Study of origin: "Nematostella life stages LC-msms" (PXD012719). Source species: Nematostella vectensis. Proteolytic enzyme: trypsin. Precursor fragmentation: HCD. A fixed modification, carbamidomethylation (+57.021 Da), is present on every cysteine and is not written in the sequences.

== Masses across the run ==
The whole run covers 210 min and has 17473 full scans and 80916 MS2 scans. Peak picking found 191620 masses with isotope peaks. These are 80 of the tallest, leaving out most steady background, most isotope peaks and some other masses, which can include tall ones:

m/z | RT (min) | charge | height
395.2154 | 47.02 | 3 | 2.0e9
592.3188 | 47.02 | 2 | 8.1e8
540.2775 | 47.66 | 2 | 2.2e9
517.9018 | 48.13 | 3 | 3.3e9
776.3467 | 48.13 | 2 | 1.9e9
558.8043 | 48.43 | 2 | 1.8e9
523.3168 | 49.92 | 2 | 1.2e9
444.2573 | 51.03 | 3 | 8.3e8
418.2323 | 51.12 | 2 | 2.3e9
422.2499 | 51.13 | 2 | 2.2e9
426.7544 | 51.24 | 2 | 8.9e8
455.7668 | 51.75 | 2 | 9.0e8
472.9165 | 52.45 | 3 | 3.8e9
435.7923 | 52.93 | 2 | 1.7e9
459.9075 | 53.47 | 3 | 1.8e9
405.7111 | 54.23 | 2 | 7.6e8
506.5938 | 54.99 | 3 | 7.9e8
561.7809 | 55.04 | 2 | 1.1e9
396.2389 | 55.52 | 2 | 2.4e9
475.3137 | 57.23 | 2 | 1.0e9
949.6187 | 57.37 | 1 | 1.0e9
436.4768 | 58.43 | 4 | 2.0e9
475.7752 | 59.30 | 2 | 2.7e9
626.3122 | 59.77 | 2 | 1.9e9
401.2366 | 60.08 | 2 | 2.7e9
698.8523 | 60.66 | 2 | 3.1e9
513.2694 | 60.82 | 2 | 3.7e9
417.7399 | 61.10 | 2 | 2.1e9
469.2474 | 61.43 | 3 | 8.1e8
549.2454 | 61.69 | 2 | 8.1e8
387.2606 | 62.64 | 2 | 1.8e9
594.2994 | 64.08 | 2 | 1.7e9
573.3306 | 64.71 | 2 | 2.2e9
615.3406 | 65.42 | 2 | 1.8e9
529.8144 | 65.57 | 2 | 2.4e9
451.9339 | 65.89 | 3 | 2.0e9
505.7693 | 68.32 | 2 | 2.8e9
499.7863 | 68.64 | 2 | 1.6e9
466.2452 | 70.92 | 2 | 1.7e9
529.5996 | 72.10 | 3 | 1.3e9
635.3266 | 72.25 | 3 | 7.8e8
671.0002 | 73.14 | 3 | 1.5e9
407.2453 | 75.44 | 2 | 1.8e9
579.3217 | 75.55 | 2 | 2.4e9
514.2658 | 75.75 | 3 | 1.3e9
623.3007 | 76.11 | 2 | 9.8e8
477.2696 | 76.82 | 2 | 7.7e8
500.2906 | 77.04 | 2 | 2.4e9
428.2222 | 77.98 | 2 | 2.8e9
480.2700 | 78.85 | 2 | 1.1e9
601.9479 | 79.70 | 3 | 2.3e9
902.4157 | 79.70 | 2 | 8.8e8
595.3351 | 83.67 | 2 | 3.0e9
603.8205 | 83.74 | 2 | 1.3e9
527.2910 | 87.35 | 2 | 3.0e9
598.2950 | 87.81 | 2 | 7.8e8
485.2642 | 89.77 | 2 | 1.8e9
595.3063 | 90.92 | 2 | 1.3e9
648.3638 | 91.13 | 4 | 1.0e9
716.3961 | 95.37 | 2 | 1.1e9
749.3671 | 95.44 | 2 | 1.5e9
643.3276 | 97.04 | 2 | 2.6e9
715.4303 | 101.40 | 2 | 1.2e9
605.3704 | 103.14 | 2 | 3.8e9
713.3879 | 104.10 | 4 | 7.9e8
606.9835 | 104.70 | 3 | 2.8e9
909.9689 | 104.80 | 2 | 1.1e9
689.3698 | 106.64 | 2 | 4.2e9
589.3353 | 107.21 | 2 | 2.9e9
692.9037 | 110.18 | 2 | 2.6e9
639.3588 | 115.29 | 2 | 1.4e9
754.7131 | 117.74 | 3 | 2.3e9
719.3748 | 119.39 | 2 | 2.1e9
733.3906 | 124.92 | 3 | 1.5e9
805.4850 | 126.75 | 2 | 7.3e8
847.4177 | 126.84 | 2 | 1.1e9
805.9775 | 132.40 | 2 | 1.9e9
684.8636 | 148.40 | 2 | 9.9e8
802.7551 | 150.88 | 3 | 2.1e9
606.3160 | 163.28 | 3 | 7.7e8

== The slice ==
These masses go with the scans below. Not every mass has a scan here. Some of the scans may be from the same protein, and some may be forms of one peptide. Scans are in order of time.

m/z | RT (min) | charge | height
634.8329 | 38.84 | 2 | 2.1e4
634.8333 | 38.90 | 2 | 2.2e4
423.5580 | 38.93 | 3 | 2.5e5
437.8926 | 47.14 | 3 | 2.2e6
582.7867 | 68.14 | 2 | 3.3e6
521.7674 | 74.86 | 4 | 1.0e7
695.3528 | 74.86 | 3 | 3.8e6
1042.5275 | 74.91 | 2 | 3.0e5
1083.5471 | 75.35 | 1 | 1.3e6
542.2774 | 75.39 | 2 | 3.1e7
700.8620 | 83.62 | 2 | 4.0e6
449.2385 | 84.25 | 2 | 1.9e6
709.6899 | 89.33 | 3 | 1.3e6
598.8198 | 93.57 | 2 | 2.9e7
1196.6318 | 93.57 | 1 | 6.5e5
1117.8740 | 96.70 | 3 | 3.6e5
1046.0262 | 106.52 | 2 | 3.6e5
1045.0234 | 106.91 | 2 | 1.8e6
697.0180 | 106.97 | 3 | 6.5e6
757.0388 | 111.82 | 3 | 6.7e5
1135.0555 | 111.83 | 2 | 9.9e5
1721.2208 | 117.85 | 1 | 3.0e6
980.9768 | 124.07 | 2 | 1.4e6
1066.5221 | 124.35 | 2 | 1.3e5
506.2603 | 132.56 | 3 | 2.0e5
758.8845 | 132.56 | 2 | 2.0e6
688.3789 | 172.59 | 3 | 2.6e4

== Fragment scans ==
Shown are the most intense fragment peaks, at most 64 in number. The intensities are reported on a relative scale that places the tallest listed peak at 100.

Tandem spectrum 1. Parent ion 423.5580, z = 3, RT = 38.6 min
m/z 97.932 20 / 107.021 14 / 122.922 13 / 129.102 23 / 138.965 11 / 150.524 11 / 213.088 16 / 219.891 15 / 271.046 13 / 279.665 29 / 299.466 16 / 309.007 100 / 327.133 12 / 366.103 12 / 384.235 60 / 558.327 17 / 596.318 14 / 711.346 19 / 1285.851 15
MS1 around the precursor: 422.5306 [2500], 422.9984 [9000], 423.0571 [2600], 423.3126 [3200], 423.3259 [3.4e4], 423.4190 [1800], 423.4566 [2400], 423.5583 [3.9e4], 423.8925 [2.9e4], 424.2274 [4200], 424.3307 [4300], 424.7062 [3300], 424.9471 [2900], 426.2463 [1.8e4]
Matched peaks: 558.327: y5 | 279.665: y5²⁺ | 384.235: b3 +RLN | 596.318: b5 +PD | 711.346: b6 +D | 129.102: y1-H2O | 327.133: internal-NPD
Peptide matches:
#1 RLNPDDPADKK, 90%
From: Elongation factor 1-gamma (NEMVEDRAFT_v1g178546, A7RIW1)

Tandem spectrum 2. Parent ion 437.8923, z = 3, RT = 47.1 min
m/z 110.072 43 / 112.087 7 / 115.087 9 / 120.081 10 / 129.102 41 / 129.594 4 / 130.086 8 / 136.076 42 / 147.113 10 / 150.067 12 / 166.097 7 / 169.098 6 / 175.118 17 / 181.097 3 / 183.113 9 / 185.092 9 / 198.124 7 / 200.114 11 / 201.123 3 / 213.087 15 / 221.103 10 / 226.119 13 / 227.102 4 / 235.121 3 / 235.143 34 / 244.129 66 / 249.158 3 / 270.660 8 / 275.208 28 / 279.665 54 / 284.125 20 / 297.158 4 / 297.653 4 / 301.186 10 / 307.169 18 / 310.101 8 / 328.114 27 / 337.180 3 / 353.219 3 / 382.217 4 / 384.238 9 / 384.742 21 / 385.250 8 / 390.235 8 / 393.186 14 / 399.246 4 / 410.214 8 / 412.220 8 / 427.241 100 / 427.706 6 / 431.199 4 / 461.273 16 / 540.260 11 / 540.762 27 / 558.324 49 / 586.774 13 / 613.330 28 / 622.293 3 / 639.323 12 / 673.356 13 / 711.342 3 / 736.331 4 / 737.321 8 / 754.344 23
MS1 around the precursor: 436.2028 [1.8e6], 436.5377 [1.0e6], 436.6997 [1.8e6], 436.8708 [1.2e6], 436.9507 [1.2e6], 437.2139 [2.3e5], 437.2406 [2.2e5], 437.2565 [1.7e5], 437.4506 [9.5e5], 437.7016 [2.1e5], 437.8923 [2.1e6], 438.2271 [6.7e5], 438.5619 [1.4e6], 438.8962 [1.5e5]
Compared with scan 1, this peptide measures about 43.00 Da heavier. The peaks in common include that scan's y5 and y5²⁺. Moved by the same mass: that scan's b3 to 427.241, b5 to 639.323, b6 to 754.344.
Matched peaks: 147.113: y1 +K | 275.208: y2 +K | 390.235: y3 +D | 461.273: y4 +A | 558.324: y5 +P | 279.665: y5²⁺ | 673.356: y6 +D | 337.180: y6²⁺ | 200.114: b1 +[Carbamyl]-R | 427.241: b3 +LN | 639.323: b5 +PD | 754.344: b6 +D | 129.102: y1-H2O | 130.086: y1-NH3 | 129.594: y2-NH3²⁺ | 270.660: y5-H2O²⁺ | 410.214: b3-NH3 | 622.293: b5-NH3 | 736.331: b6-H2O | 737.321: b6-NH3 | 399.246: a3 | 284.125: internal-DPA | 328.114: internal-PDD | 412.220: internal-PADK | 112.087: Imm-R-NH3
Peptide matches:
#1 [Carbamyl]-RLNPDDPADKK, 85%
From: Elongation factor 1-gamma (NEMVEDRAFT_v1g178546, A7RIW1)

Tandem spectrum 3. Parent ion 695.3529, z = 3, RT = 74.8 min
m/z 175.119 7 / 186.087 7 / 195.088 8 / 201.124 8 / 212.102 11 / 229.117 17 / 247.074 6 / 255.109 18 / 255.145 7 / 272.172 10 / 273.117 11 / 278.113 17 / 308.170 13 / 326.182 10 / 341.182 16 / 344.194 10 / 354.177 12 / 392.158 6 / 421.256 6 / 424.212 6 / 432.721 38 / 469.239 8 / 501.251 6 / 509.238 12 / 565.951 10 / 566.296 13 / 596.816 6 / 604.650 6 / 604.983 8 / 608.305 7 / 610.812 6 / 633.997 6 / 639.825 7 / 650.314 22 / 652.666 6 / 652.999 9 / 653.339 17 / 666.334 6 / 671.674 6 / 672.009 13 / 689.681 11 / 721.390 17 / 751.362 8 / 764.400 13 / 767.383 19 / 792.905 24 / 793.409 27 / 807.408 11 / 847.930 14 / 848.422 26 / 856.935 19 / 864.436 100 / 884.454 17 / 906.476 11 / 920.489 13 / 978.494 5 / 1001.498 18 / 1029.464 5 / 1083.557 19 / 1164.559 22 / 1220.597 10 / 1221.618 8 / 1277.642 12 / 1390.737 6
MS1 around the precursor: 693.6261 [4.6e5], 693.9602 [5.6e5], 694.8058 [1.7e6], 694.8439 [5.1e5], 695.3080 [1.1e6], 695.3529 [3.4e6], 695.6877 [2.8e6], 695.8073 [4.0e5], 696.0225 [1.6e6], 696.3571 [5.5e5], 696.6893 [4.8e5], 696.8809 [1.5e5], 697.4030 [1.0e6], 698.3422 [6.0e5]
Matched peaks: 175.119: y1 +R | 272.172: y2 +P | 653.339: y5 +SFF | 767.383: y6 +N | 864.436: y7 +P | 432.721: y7²⁺ | 1001.498: y8 +H | 501.251: y8²⁺ | 1164.559: y9 +Y | 1277.642: y10 +I | 1390.737: y11 +L | 764.400: y12²⁺ +H | 792.905: y13²⁺ +G | 856.935: y14²⁺ +Q | 906.476: y15²⁺ +V | 978.494: y17²⁺ +GS | 652.666: y17³⁺ | 671.674: y18³⁺ +G | 186.087: b3 +AGG | 273.117: b4 +S | 807.408: b9 | 920.489: b10 +I | 1083.557: b11 +Y | 610.812: b12²⁺ +H | 255.145: y2-NH3 | 424.212: y7-NH3²⁺ | 847.930: y14-H2O²⁺ | 848.422: y14-NH3²⁺ | 255.109: b4-H2O | 354.177: b5-H2O | 751.362: b15-NH3²⁺ | 689.681: precursor-NH3³⁺ | 195.088: internal-GH | 212.102: internal-PN | 308.170: internal-GHL | 421.256: internal-GHLI | 652.999: y17³⁺ M+1 | 672.009: y18³⁺ M+1 | 793.409: y13²⁺ M+1
Peptide matches:
#1 AGGSVQGHLIYHPNSFFPR, 99%
From: Vitellogenin domain-containing protein (NEMVEDRAFT_v1g84136, A7RK90)

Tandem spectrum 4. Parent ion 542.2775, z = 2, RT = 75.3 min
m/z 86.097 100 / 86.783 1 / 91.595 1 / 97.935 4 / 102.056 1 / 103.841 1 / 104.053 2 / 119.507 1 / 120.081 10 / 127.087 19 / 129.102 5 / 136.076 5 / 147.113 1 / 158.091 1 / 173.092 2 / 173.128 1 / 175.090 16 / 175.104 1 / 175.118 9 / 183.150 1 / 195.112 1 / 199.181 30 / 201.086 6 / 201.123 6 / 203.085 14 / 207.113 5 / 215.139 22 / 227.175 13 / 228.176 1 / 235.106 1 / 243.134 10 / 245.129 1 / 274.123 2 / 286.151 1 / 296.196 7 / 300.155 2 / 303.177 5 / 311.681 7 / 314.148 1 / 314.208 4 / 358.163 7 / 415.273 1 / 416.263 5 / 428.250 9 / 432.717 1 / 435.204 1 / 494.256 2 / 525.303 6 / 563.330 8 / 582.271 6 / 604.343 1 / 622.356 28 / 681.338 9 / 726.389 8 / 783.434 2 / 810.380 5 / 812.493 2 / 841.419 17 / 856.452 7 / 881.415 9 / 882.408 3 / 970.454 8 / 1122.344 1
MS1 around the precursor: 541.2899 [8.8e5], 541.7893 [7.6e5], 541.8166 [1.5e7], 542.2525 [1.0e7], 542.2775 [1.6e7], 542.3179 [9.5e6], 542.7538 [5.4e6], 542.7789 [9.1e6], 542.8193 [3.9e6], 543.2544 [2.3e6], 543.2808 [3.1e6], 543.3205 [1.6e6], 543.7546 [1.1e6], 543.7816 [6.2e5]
Matched peaks: 175.118: y1 +R | 303.177: y2 +Q | 416.263: y3 +I | 563.330: y4 +F | 726.389: y5 +Y | 841.419: y6 +D | 970.454: y7 +E | 243.134: b2 +IE | 358.163: b3 +D | 158.091: y1-NH3 | 286.151: y2-NH3 | 215.139: a2 | 86.097: Imm-L/I | 102.056: Imm-E | 120.081: Imm-F | 136.076: Imm-Y
Peptide matches:
#1 IEDYFIQR, 99%
From: Elongation factor 1-gamma (NEMVEDRAFT_v1g178546, A7RIW1)

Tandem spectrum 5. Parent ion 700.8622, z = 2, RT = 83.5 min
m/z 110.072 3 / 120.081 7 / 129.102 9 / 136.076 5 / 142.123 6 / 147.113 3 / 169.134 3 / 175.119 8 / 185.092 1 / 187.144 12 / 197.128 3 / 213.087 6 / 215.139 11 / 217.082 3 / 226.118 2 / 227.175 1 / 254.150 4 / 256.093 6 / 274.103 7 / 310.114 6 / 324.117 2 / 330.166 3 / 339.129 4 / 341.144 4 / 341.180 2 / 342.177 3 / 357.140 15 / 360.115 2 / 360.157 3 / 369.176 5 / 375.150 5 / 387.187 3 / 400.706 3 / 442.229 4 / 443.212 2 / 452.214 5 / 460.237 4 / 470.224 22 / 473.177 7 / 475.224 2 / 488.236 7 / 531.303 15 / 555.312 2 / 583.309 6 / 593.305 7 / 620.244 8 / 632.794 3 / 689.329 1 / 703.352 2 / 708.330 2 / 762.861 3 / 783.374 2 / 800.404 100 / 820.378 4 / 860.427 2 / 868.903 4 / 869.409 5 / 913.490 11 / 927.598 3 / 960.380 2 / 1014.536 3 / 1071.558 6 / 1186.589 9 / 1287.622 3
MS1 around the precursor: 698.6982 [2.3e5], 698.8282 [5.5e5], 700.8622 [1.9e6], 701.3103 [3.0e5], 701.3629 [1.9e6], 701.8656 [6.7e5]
Matched peaks: 175.119: y1 +R | 531.303: y4 +VAW | 703.352: y6 +GD | 800.404: y7 +P | 400.706: y7²⁺ | 913.490: y8 +I | 1014.536: y9 +T | 1071.558: y10 +G | 1186.589: y11 +D | 1287.622: y12 +T | 215.139: b2 +IT | 330.166: b3 +D | 387.187: b4 +G | 488.236: b5 +T | 783.374: y7-NH3 | 197.128: b2-H2O | 369.176: b4-H2O | 470.224: b5-H2O | 583.309: b6-H2O | 187.144: a2 | 460.237: a5 | 217.082: internal-TD | 256.093: internal-TDG-H2O | 274.103: internal-TDG | 375.150: internal-TDGT
Peptide matches:
#1 ITDGTIPGDVAWR, 99%
From: Alanine--tRNA ligase (NEMVEDRAFT_v1g189992, A7SHU9)

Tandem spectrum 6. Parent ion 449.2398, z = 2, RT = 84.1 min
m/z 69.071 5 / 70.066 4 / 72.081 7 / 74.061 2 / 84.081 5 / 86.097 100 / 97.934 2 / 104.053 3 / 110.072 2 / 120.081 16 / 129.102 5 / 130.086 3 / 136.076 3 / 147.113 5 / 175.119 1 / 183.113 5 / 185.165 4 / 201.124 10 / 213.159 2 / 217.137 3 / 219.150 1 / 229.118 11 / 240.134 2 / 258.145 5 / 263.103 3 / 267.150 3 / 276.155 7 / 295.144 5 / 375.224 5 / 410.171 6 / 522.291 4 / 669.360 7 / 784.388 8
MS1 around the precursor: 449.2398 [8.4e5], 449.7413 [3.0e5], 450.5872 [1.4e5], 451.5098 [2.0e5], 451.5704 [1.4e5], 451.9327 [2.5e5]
Matched peaks: 147.113: y1 +K | 276.155: y2 +E | 375.224: y3 +V | 522.291: y4 +F | 669.360: y5 +F | 784.388: y6 +D | 229.118: b2 +ID | 129.102: y1-H2O | 130.086: y1-NH3 | 258.145: y2-H2O | 201.124: a2 | 263.103: internal-DF | 267.150: internal-FF-CO | 295.144: internal-FF | 410.171: internal-DFF | 72.081: Imm-V | 84.081: Imm-K-NH3 | 86.097: Imm-L/I | 120.081: Imm-F
Peptide matches:
#1 IDFFVEK, 99%
From: Alanine--tRNA ligase (NEMVEDRAFT_v1g189992, A7SHU9)

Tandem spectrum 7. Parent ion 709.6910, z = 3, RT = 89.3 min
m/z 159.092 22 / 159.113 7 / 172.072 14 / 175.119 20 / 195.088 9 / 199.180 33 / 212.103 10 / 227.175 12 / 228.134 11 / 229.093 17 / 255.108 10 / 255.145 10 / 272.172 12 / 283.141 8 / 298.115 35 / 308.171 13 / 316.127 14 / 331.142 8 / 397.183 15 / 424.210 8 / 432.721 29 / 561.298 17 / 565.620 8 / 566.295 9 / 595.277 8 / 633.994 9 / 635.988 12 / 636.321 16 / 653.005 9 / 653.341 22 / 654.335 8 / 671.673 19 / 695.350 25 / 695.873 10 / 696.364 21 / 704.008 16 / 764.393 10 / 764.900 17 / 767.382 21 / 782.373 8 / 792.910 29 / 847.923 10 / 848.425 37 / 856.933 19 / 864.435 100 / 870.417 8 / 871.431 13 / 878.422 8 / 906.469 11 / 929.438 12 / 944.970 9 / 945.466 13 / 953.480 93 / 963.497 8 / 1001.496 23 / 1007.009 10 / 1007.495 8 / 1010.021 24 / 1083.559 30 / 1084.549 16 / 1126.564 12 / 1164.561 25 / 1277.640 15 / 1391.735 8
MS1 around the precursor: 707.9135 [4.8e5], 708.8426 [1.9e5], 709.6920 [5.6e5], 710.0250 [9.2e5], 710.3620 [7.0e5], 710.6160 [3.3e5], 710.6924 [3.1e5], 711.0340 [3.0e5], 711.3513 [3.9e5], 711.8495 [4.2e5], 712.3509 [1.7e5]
Against scan 3, the neutral mass is about 43.01 Da heavier. Shared peaks include that scan's y8, y9, y10, y12²⁺, y13²⁺, y14²⁺, y15²⁺ and y18³⁺. Shifted by that mass: that scan's b4 to 316.127, b10 to 963.497, b11 to 1126.564.
Matched peaks: 175.119: y1 +R | 272.172: y2 +P | 653.341: y5 +SFF | 767.382: y6 +N | 864.435: y7 +P | 432.721: y7²⁺ | 1001.496: y8 +H | 1164.561: y9 +Y | 1277.640: y10 +I | 695.873: y11²⁺ +L | 764.393: y12²⁺ +H | 792.910: y13²⁺ +G | 856.933: y14²⁺ +Q | 906.469: y15²⁺ +V | 1007.009: y18²⁺ +GGS | 671.673: y18³⁺ | 172.072: b2 +[Carbamyl]-AG | 229.093: b3 +G | 316.127: b4 +S | 963.497: b10 | 1126.564: b11 +Y | 255.145: y2-NH3 | 636.321: y5-NH3 | 424.210: y7-NH3²⁺ | 847.923: y14-H2O²⁺ | 848.425: y14-NH3²⁺ | 298.115: b4-H2O | 397.183: b5-H2O | 704.008: precursor-NH3³⁺ | 195.088: internal-GH | 199.180: internal-LI-CO | 212.103: internal-PN | 227.175: internal-LI | 228.134: internal-VQ | 308.171: internal-GHL | 764.900: y12²⁺ M+1
Peptide matches:
#1 [Carbamyl]-AGGSVQGHLIYHPNSFFPR, 90%
From: Vitellogenin domain-containing protein (NEMVEDRAFT_v1g84136, A7RK90)

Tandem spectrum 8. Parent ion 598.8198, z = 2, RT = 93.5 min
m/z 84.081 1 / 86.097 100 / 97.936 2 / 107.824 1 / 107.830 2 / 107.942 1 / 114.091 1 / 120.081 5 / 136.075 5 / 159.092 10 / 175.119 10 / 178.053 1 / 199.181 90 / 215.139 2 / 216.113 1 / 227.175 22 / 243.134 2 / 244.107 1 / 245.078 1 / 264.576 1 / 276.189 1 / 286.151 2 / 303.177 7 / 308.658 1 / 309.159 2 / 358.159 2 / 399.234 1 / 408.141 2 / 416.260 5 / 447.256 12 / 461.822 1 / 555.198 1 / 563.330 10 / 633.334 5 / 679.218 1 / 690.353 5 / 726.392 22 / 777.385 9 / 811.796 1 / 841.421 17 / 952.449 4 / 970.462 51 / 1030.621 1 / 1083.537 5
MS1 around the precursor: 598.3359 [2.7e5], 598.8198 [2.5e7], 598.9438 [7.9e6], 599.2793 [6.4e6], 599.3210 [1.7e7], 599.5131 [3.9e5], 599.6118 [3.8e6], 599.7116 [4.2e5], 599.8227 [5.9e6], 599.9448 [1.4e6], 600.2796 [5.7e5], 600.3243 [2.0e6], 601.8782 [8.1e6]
Against scan 4, this peptide measures about 113.08 Da heavier. The peaks in common include that scan's y1, y2, y3, y4, y5, y6 and y7.
Matched peaks: 175.119: y1 +R | 303.177: y2 +Q | 416.260: y3 +I | 563.330: y4 +F | 726.392: y5 +Y | 841.421: y6 +D | 970.462: y7 +E | 1083.537: y8 +I | 227.175: b2 +LI | 286.151: y2-NH3 | 399.234: y3-NH3 | 952.449: y7-H2O | 199.181: a2 | 215.139: internal-IE-CO | 243.134: internal-IE | 245.078: internal-ED | 358.159: internal-IED | 408.141: internal-EDY | 86.097: Imm-L/I | 120.081: Imm-F | 136.075: Imm-Y
Peptide matches:
#1 LIEDYFIQR, 99%
From: Elongation factor 1-gamma (NEMVEDRAFT_v1g178546, A7RIW1)

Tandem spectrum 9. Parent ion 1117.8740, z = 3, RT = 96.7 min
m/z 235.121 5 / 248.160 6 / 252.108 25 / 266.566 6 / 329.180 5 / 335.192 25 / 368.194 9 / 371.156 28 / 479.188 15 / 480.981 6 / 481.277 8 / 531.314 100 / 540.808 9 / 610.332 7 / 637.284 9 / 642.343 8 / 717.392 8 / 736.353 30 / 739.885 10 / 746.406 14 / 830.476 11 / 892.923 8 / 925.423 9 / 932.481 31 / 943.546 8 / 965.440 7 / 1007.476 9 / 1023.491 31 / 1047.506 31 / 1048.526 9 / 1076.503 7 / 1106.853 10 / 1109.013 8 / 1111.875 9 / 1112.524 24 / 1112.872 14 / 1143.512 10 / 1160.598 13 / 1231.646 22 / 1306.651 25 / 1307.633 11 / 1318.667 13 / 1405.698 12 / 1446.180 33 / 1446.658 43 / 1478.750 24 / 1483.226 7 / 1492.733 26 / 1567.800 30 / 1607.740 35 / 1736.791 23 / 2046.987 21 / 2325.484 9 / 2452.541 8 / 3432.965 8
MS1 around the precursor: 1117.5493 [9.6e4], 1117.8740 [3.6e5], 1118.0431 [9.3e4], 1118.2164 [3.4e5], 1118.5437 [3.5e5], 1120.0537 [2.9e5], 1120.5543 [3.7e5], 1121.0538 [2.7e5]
Matched peaks: 925.423: y8 | 1143.512: y10 +FA | 1567.800: y14 | 1023.491: y18²⁺ | 252.108: b2 +HN | 637.284: b5 +HTF | 736.353: b6 +V | 1007.476: b9 +PSS | 1306.651: b12 +SVI | 892.923: b16²⁺ | 1048.526: b19²⁺ +PTL | 371.156: b3-H2O | 1076.503: b10-H2O | 1111.875: precursor-H2O³⁺ | 479.188: internal-PHED
Peptide matches:
#1 HNHTFVPSSSVIPHEDPTLLFANAGMNQYK, 90%
From: Alanine--tRNA ligase (NEMVEDRAFT_v1g189992, A7SHU9)

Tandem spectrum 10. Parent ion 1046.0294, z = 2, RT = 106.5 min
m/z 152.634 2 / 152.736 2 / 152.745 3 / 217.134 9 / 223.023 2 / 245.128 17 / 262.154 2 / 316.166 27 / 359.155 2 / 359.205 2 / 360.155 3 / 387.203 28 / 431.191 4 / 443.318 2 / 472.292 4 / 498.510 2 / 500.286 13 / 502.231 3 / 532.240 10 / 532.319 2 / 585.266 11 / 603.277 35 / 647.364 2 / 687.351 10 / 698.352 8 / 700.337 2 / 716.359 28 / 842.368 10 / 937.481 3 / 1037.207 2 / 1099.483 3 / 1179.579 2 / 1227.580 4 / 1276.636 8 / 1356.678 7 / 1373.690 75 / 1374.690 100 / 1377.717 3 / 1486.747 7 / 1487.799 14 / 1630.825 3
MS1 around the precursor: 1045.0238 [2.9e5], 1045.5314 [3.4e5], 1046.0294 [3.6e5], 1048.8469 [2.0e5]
Matched peaks: 532.319: y4 | 1179.579: y10 | 1276.636: y11 +P | 1373.690: y12 +P | 687.351: y12²⁺ | 1486.747: y13 +L | 532.240: b5 | 603.277: b6 +A | 716.359: b7 +L | 1356.678: y12-NH3 | 585.266: b6-H2O | 698.352: b7-H2O | 217.134: internal-PF-CO | 245.128: internal-PF | 316.166: internal-PFA | 360.155: internal-DPF | 387.203: internal-PFAA | 431.191: internal-DPFA | 500.286: internal-PFAAL | 1374.690: y12 M+1
Peptide matches:
#1 TDPFAALPPSSMNLDAWKK isolated at M+2, 90%
From: Elongation factor 1-gamma (NEMVEDRAFT_v1g178546, A7RIW1)

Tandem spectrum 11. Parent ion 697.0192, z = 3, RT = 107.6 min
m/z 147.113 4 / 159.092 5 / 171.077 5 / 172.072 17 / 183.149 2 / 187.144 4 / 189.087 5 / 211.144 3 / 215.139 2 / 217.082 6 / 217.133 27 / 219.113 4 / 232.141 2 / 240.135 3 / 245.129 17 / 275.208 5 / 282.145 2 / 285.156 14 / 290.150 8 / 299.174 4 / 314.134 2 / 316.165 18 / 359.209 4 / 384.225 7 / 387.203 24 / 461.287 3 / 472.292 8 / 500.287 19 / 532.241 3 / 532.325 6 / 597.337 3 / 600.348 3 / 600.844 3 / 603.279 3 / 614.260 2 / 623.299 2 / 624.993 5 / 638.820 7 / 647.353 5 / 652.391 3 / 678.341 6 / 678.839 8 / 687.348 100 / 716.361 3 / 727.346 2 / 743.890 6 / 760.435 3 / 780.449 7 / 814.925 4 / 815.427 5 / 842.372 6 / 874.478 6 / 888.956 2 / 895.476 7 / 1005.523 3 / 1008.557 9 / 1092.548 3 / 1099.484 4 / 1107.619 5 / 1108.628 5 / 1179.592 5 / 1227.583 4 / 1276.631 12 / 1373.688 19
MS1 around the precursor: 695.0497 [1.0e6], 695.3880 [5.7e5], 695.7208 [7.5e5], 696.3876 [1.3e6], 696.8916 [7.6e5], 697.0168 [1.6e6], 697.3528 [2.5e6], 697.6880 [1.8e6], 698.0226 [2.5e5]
Matched peaks: 147.113: y1 +K | 275.208: y2 +K | 461.287: y3 +W | 532.325: y4 +A | 647.353: y5 +D | 760.435: y6 +L | 874.478: y7 +N | 1005.523: y8 +M | 1092.548: y9 +S | 1179.592: y10 +S | 1276.631: y11 +P | 638.820: y11²⁺ | 1373.688: y12 +P | 687.348: y12²⁺ | 743.890: y13²⁺ +L | 814.925: y15²⁺ +AA | 624.993: y17³⁺ +PF | 217.082: b2 +TD | 314.134: b3 +P | 532.241: b5 +FA | 603.279: b6 +A | 716.361: b7 +L | 678.341: y12-H2O²⁺ | 678.839: y12-NH3²⁺ | 189.087: a2 | 183.149: internal-LP-CO | 211.144: internal-LP | 217.133: internal-PF-CO | 219.113: internal-FA | 245.129: internal-PF | 282.145: internal-PPS | 290.150: internal-FAA | 316.165: internal-PFA | 387.203: internal-PFAA | 500.287: internal-PFAAL | 597.337: internal-PFAALP | 614.260: internal-PPSSMN | 159.092: Imm-W | 815.427: y15²⁺ M+1
Peptide matches:
#1 TDPFAALPPSSMNLDAWKK, 99%
From: Elongation factor 1-gamma (NEMVEDRAFT_v1g178546, A7RIW1)

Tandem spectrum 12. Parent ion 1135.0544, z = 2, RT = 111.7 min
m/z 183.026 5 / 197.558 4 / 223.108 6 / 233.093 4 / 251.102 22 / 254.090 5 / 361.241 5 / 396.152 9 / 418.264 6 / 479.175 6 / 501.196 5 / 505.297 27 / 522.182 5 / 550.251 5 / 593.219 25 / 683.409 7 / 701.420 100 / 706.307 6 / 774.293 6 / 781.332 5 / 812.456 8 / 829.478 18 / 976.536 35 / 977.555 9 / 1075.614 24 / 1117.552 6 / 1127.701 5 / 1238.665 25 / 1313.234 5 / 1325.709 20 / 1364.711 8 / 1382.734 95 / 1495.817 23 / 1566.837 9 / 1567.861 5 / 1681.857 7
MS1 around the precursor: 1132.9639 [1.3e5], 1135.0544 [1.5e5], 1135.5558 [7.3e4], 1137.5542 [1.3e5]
Matched peaks: 361.241: y3 +TIK | 418.264: y4 +G | 505.297: y5 +S | 701.420: y7 +PV | 829.478: y8 +Q | 976.536: y9 +F | 1075.614: y10 +V | 1238.665: y11 +Y | 1325.709: y12 +S | 1382.734: y13 +G | 1495.817: y14 +L | 1566.837: y15 +A | 1681.857: y16 +D | 251.102: b2 +YS | 501.196: b4 +YS | 774.293: b7 +SDA | 683.409: y7-H2O | 812.456: y8-NH3 | 1364.711: y13-H2O | 233.093: b2-H2O | 396.152: b3-H2O | 223.108: a2
Peptide matches:
#1 YSYSSDALGSYVFQPVSGTIK, 99%
From: Alanine--tRNA ligase (NEMVEDRAFT_v1g189992, A7SHU9)

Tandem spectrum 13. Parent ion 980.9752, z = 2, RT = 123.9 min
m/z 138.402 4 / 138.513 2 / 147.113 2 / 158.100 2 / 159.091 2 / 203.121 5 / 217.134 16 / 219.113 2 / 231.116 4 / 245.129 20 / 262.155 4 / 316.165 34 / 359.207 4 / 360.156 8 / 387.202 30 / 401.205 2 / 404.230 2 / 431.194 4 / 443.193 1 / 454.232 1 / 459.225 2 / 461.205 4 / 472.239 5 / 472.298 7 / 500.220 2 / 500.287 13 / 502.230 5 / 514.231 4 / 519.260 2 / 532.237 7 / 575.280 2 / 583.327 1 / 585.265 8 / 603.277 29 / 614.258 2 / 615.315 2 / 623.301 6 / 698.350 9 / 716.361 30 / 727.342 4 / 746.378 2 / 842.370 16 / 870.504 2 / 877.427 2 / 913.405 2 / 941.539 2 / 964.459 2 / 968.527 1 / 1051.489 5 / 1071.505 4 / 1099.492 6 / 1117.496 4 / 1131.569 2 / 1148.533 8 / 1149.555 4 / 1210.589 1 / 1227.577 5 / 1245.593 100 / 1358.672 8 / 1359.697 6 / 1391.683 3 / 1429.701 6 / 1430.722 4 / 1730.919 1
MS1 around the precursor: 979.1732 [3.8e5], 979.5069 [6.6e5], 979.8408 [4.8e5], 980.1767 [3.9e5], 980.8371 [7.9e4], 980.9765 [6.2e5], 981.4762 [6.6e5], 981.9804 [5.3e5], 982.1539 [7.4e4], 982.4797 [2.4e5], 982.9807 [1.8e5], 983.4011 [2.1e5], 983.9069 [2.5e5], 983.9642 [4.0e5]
Relative to scan 11, this peptide measures about 128.10 Da lighter. Recurring here: that scan's b5, b6, b7 and y1. Shifted by that mass: scan 11's y4 to 404.230 (y3 here), y5 to 519.260 (y4 here), y7 to 746.378 (y6 here), y8 to 877.427 (y7 here), y9 to 964.459 (y8 here).
Matched peaks: 147.113: y1 +K | 404.230: y3 +AW | 519.260: y4 +D | 746.378: y6 +NL | 877.427: y7 +M | 964.459: y8 +S | 1051.489: y9 +S | 1148.533: y10 +P | 1245.593: y11 +P | 623.301: y11²⁺ | 1358.672: y12 +L | 1429.701: y13 +A | 461.205: b4 | 532.237: b5 +A | 603.277: b6 +A | 716.361: b7 +L | 316.165: y2-NH3 | 387.202: y3-NH3 | 502.230: y4-NH3 | 615.315: y5-NH3 | 1227.577: y11-H2O | 443.193: b4-H2O | 514.231: b5-H2O | 585.265: b6-H2O | 698.350: b7-H2O | 575.280: a6 | 217.134: internal-PF-CO | 219.113: internal-FA | 245.129: internal-PF | 360.156: internal-DPF | 431.194: internal-DPFA | 500.220: internal-PPSSM | 500.287: internal-PFAAL | 614.258: internal-PPSSMN | 159.091: Imm-W
Peptide matches:
#1 TDPFAALPPSSMNLDAWK, 99%
From: Elongation factor 1-gamma (NEMVEDRAFT_v1g178546, A7RIW1)

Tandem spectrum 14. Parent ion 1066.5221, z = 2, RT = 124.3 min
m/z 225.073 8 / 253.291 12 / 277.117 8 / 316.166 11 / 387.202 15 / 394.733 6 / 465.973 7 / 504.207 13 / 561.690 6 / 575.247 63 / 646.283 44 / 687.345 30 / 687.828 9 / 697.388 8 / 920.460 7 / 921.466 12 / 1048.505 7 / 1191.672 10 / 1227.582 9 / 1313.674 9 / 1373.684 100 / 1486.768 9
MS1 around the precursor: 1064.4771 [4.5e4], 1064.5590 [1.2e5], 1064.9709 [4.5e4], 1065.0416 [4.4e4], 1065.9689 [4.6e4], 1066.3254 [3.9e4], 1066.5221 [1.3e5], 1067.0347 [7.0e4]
Matched peaks: 1373.684: y12 | 687.345: y12²⁺ | 1486.768: y13 +L | 504.207: b4 | 575.247: b5 +A | 646.283: b6 +A | 316.166: internal-PFA | 387.202: internal-PFAA
Peptide matches:
#1 [Carbamyl]-TDPFAALPPSSMNLDAWKK, 40%
From: Elongation factor 1-gamma (NEMVEDRAFT_v1g178546, A7RIW1), if the peptide is right

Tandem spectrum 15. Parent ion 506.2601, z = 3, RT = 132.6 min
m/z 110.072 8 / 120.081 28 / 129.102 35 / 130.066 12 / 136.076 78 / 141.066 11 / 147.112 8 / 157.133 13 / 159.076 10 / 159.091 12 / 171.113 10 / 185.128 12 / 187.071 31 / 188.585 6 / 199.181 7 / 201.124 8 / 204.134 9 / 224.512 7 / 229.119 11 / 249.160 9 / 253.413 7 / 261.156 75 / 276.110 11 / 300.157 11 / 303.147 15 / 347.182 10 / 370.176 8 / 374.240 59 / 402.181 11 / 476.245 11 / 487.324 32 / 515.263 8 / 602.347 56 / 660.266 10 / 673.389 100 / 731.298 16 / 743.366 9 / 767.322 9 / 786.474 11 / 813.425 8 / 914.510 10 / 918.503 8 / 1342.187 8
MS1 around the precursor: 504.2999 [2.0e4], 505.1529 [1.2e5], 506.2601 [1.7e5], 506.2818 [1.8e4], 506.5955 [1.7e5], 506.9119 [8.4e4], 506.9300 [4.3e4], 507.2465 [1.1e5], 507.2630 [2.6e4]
Matched peaks: 147.112: y1 +K | 204.134: y2 +G | 261.156: y3 +G | 374.240: y4 +L | 487.324: y5 +I | 602.347: y6 +D | 673.389: y7 +A | 786.474: y8 +I | 187.071: b2 +AD | 660.266: b6 | 731.298: b7 +A | 129.102: y1-H2O | 159.076: a2 | 157.133: internal-AI-CO | 171.113: internal-LG | 185.128: internal-AI | 201.124: internal-DI-CO | 229.119: internal-DI | 300.157: internal-IAD | 159.091: Imm-W
Peptide matches:
#1 ADEWTGAIADILGGK, 99%
From: Alanine--tRNA ligase (NEMVEDRAFT_v1g189992, A7SHU9)

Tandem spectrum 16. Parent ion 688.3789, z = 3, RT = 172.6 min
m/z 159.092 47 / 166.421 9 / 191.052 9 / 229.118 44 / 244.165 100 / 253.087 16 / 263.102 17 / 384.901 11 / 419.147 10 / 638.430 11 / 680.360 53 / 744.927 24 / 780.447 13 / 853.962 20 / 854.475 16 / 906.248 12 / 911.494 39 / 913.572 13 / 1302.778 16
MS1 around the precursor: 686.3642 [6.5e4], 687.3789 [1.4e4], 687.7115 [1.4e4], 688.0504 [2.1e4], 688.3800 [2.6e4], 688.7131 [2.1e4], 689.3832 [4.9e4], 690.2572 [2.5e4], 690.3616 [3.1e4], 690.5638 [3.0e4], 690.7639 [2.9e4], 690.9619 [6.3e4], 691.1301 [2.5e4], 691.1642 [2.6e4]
Matched peaks: 244.165: y2 +PK | 913.572: y8 | 1302.778: y11 +EFL | 744.927: y12²⁺ +W | 780.447: y13²⁺ +A | 911.494: y15²⁺ +DF | 229.118: internal-ID | 263.102: internal-DF | 159.092: Imm-W
Peptide matches:
#1 GAIDFAWEFLTEVLKVPK, 90%
From: Alanine--tRNA ligase (NEMVEDRAFT_v1g189992, A7SHU9)

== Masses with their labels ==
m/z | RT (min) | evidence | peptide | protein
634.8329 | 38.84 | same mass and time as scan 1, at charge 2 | RLNPDDPADKK | Elongation factor 1-gamma (A7RIW1)
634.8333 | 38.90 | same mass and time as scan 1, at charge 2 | RLNPDDPADKK | Elongation factor 1-gamma (A7RIW1)
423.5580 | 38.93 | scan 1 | RLNPDDPADKK | Elongation factor 1-gamma (A7RIW1)
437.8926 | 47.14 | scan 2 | [Carbamyl]-RLNPDDPADKK | Elongation factor 1-gamma (A7RIW1)
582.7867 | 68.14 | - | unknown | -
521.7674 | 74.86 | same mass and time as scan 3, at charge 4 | AGGSVQGHLIYHPNSFFPR | Vitellogenin domain-containing protein (A7RK90)
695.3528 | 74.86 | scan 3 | AGGSVQGHLIYHPNSFFPR | Vitellogenin domain-containing protein (A7RK90)
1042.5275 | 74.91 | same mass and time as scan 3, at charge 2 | AGGSVQGHLIYHPNSFFPR | Vitellogenin domain-containing protein (A7RK90)
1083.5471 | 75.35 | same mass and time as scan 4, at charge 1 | IEDYFIQR | Elongation factor 1-gamma (A7RIW1)
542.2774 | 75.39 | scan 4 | IEDYFIQR | Elongation factor 1-gamma (A7RIW1)
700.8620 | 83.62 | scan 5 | ITDGTIPGDVAWR | Alanine--tRNA ligase (A7SHU9)
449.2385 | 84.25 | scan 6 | IDFFVEK | Alanine--tRNA ligase (A7SHU9)
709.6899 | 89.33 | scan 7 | [Carbamyl]-AGGSVQGHLIYHPNSFFPR | Vitellogenin domain-containing protein (A7RK90)
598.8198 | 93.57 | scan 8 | LIEDYFIQR | Elongation factor 1-gamma (A7RIW1)
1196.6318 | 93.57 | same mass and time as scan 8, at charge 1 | LIEDYFIQR | Elongation factor 1-gamma (A7RIW1)
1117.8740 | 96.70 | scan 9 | HNHTFVPSSSVIPHEDPTLLFANAGMNQYK | Alanine--tRNA ligase (A7SHU9)
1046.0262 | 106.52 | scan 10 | TDPFAALPPSSMNLDAWKK isolated at M+2 | Elongation factor 1-gamma (A7RIW1)
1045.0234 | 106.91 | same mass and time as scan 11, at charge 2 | TDPFAALPPSSMNLDAWKK | Elongation factor 1-gamma (A7RIW1)
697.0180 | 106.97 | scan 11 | TDPFAALPPSSMNLDAWKK | Elongation factor 1-gamma (A7RIW1)
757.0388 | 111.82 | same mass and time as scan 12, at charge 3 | YSYSSDALGSYVFQPVSGTIK | Alanine--tRNA ligase (A7SHU9)
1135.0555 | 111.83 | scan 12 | YSYSSDALGSYVFQPVSGTIK | Alanine--tRNA ligase (A7SHU9)
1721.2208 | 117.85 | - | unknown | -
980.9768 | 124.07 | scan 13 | TDPFAALPPSSMNLDAWK | Elongation factor 1-gamma (A7RIW1)
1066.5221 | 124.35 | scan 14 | [Carbamyl]-TDPFAALPPSSMNLDAWKK (only a guess) | Elongation factor 1-gamma (A7RIW1), if the peptide is right
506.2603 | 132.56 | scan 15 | ADEWTGAIADILGGK | Alanine--tRNA ligase (A7SHU9)
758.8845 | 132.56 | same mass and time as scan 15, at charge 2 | ADEWTGAIADILGGK | Alanine--tRNA ligase (A7SHU9)
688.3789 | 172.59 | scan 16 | GAIDFAWEFLTEVLKVPK | Alanine--tRNA ligase (A7SHU9)

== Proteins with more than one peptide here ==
- Scans 1, 2, 4, 8, 10, 11 and 13: 5 peptides of Elongation factor 1-gamma (NEMVEDRAFT_v1g178546, A7RIW1). These scans cover residues 263-281 and 389-408 of its 425 residues. Scan 14 may belong here too.
- Scans 5, 6, 9, 12, 15 and 16: 6 peptides of Alanine--tRNA ligase (NEMVEDRAFT_v1g189992, A7SHU9). These scans cover residues 15-51, 114-131, 399-411, 486-506 and 912-926 of its 961 residues.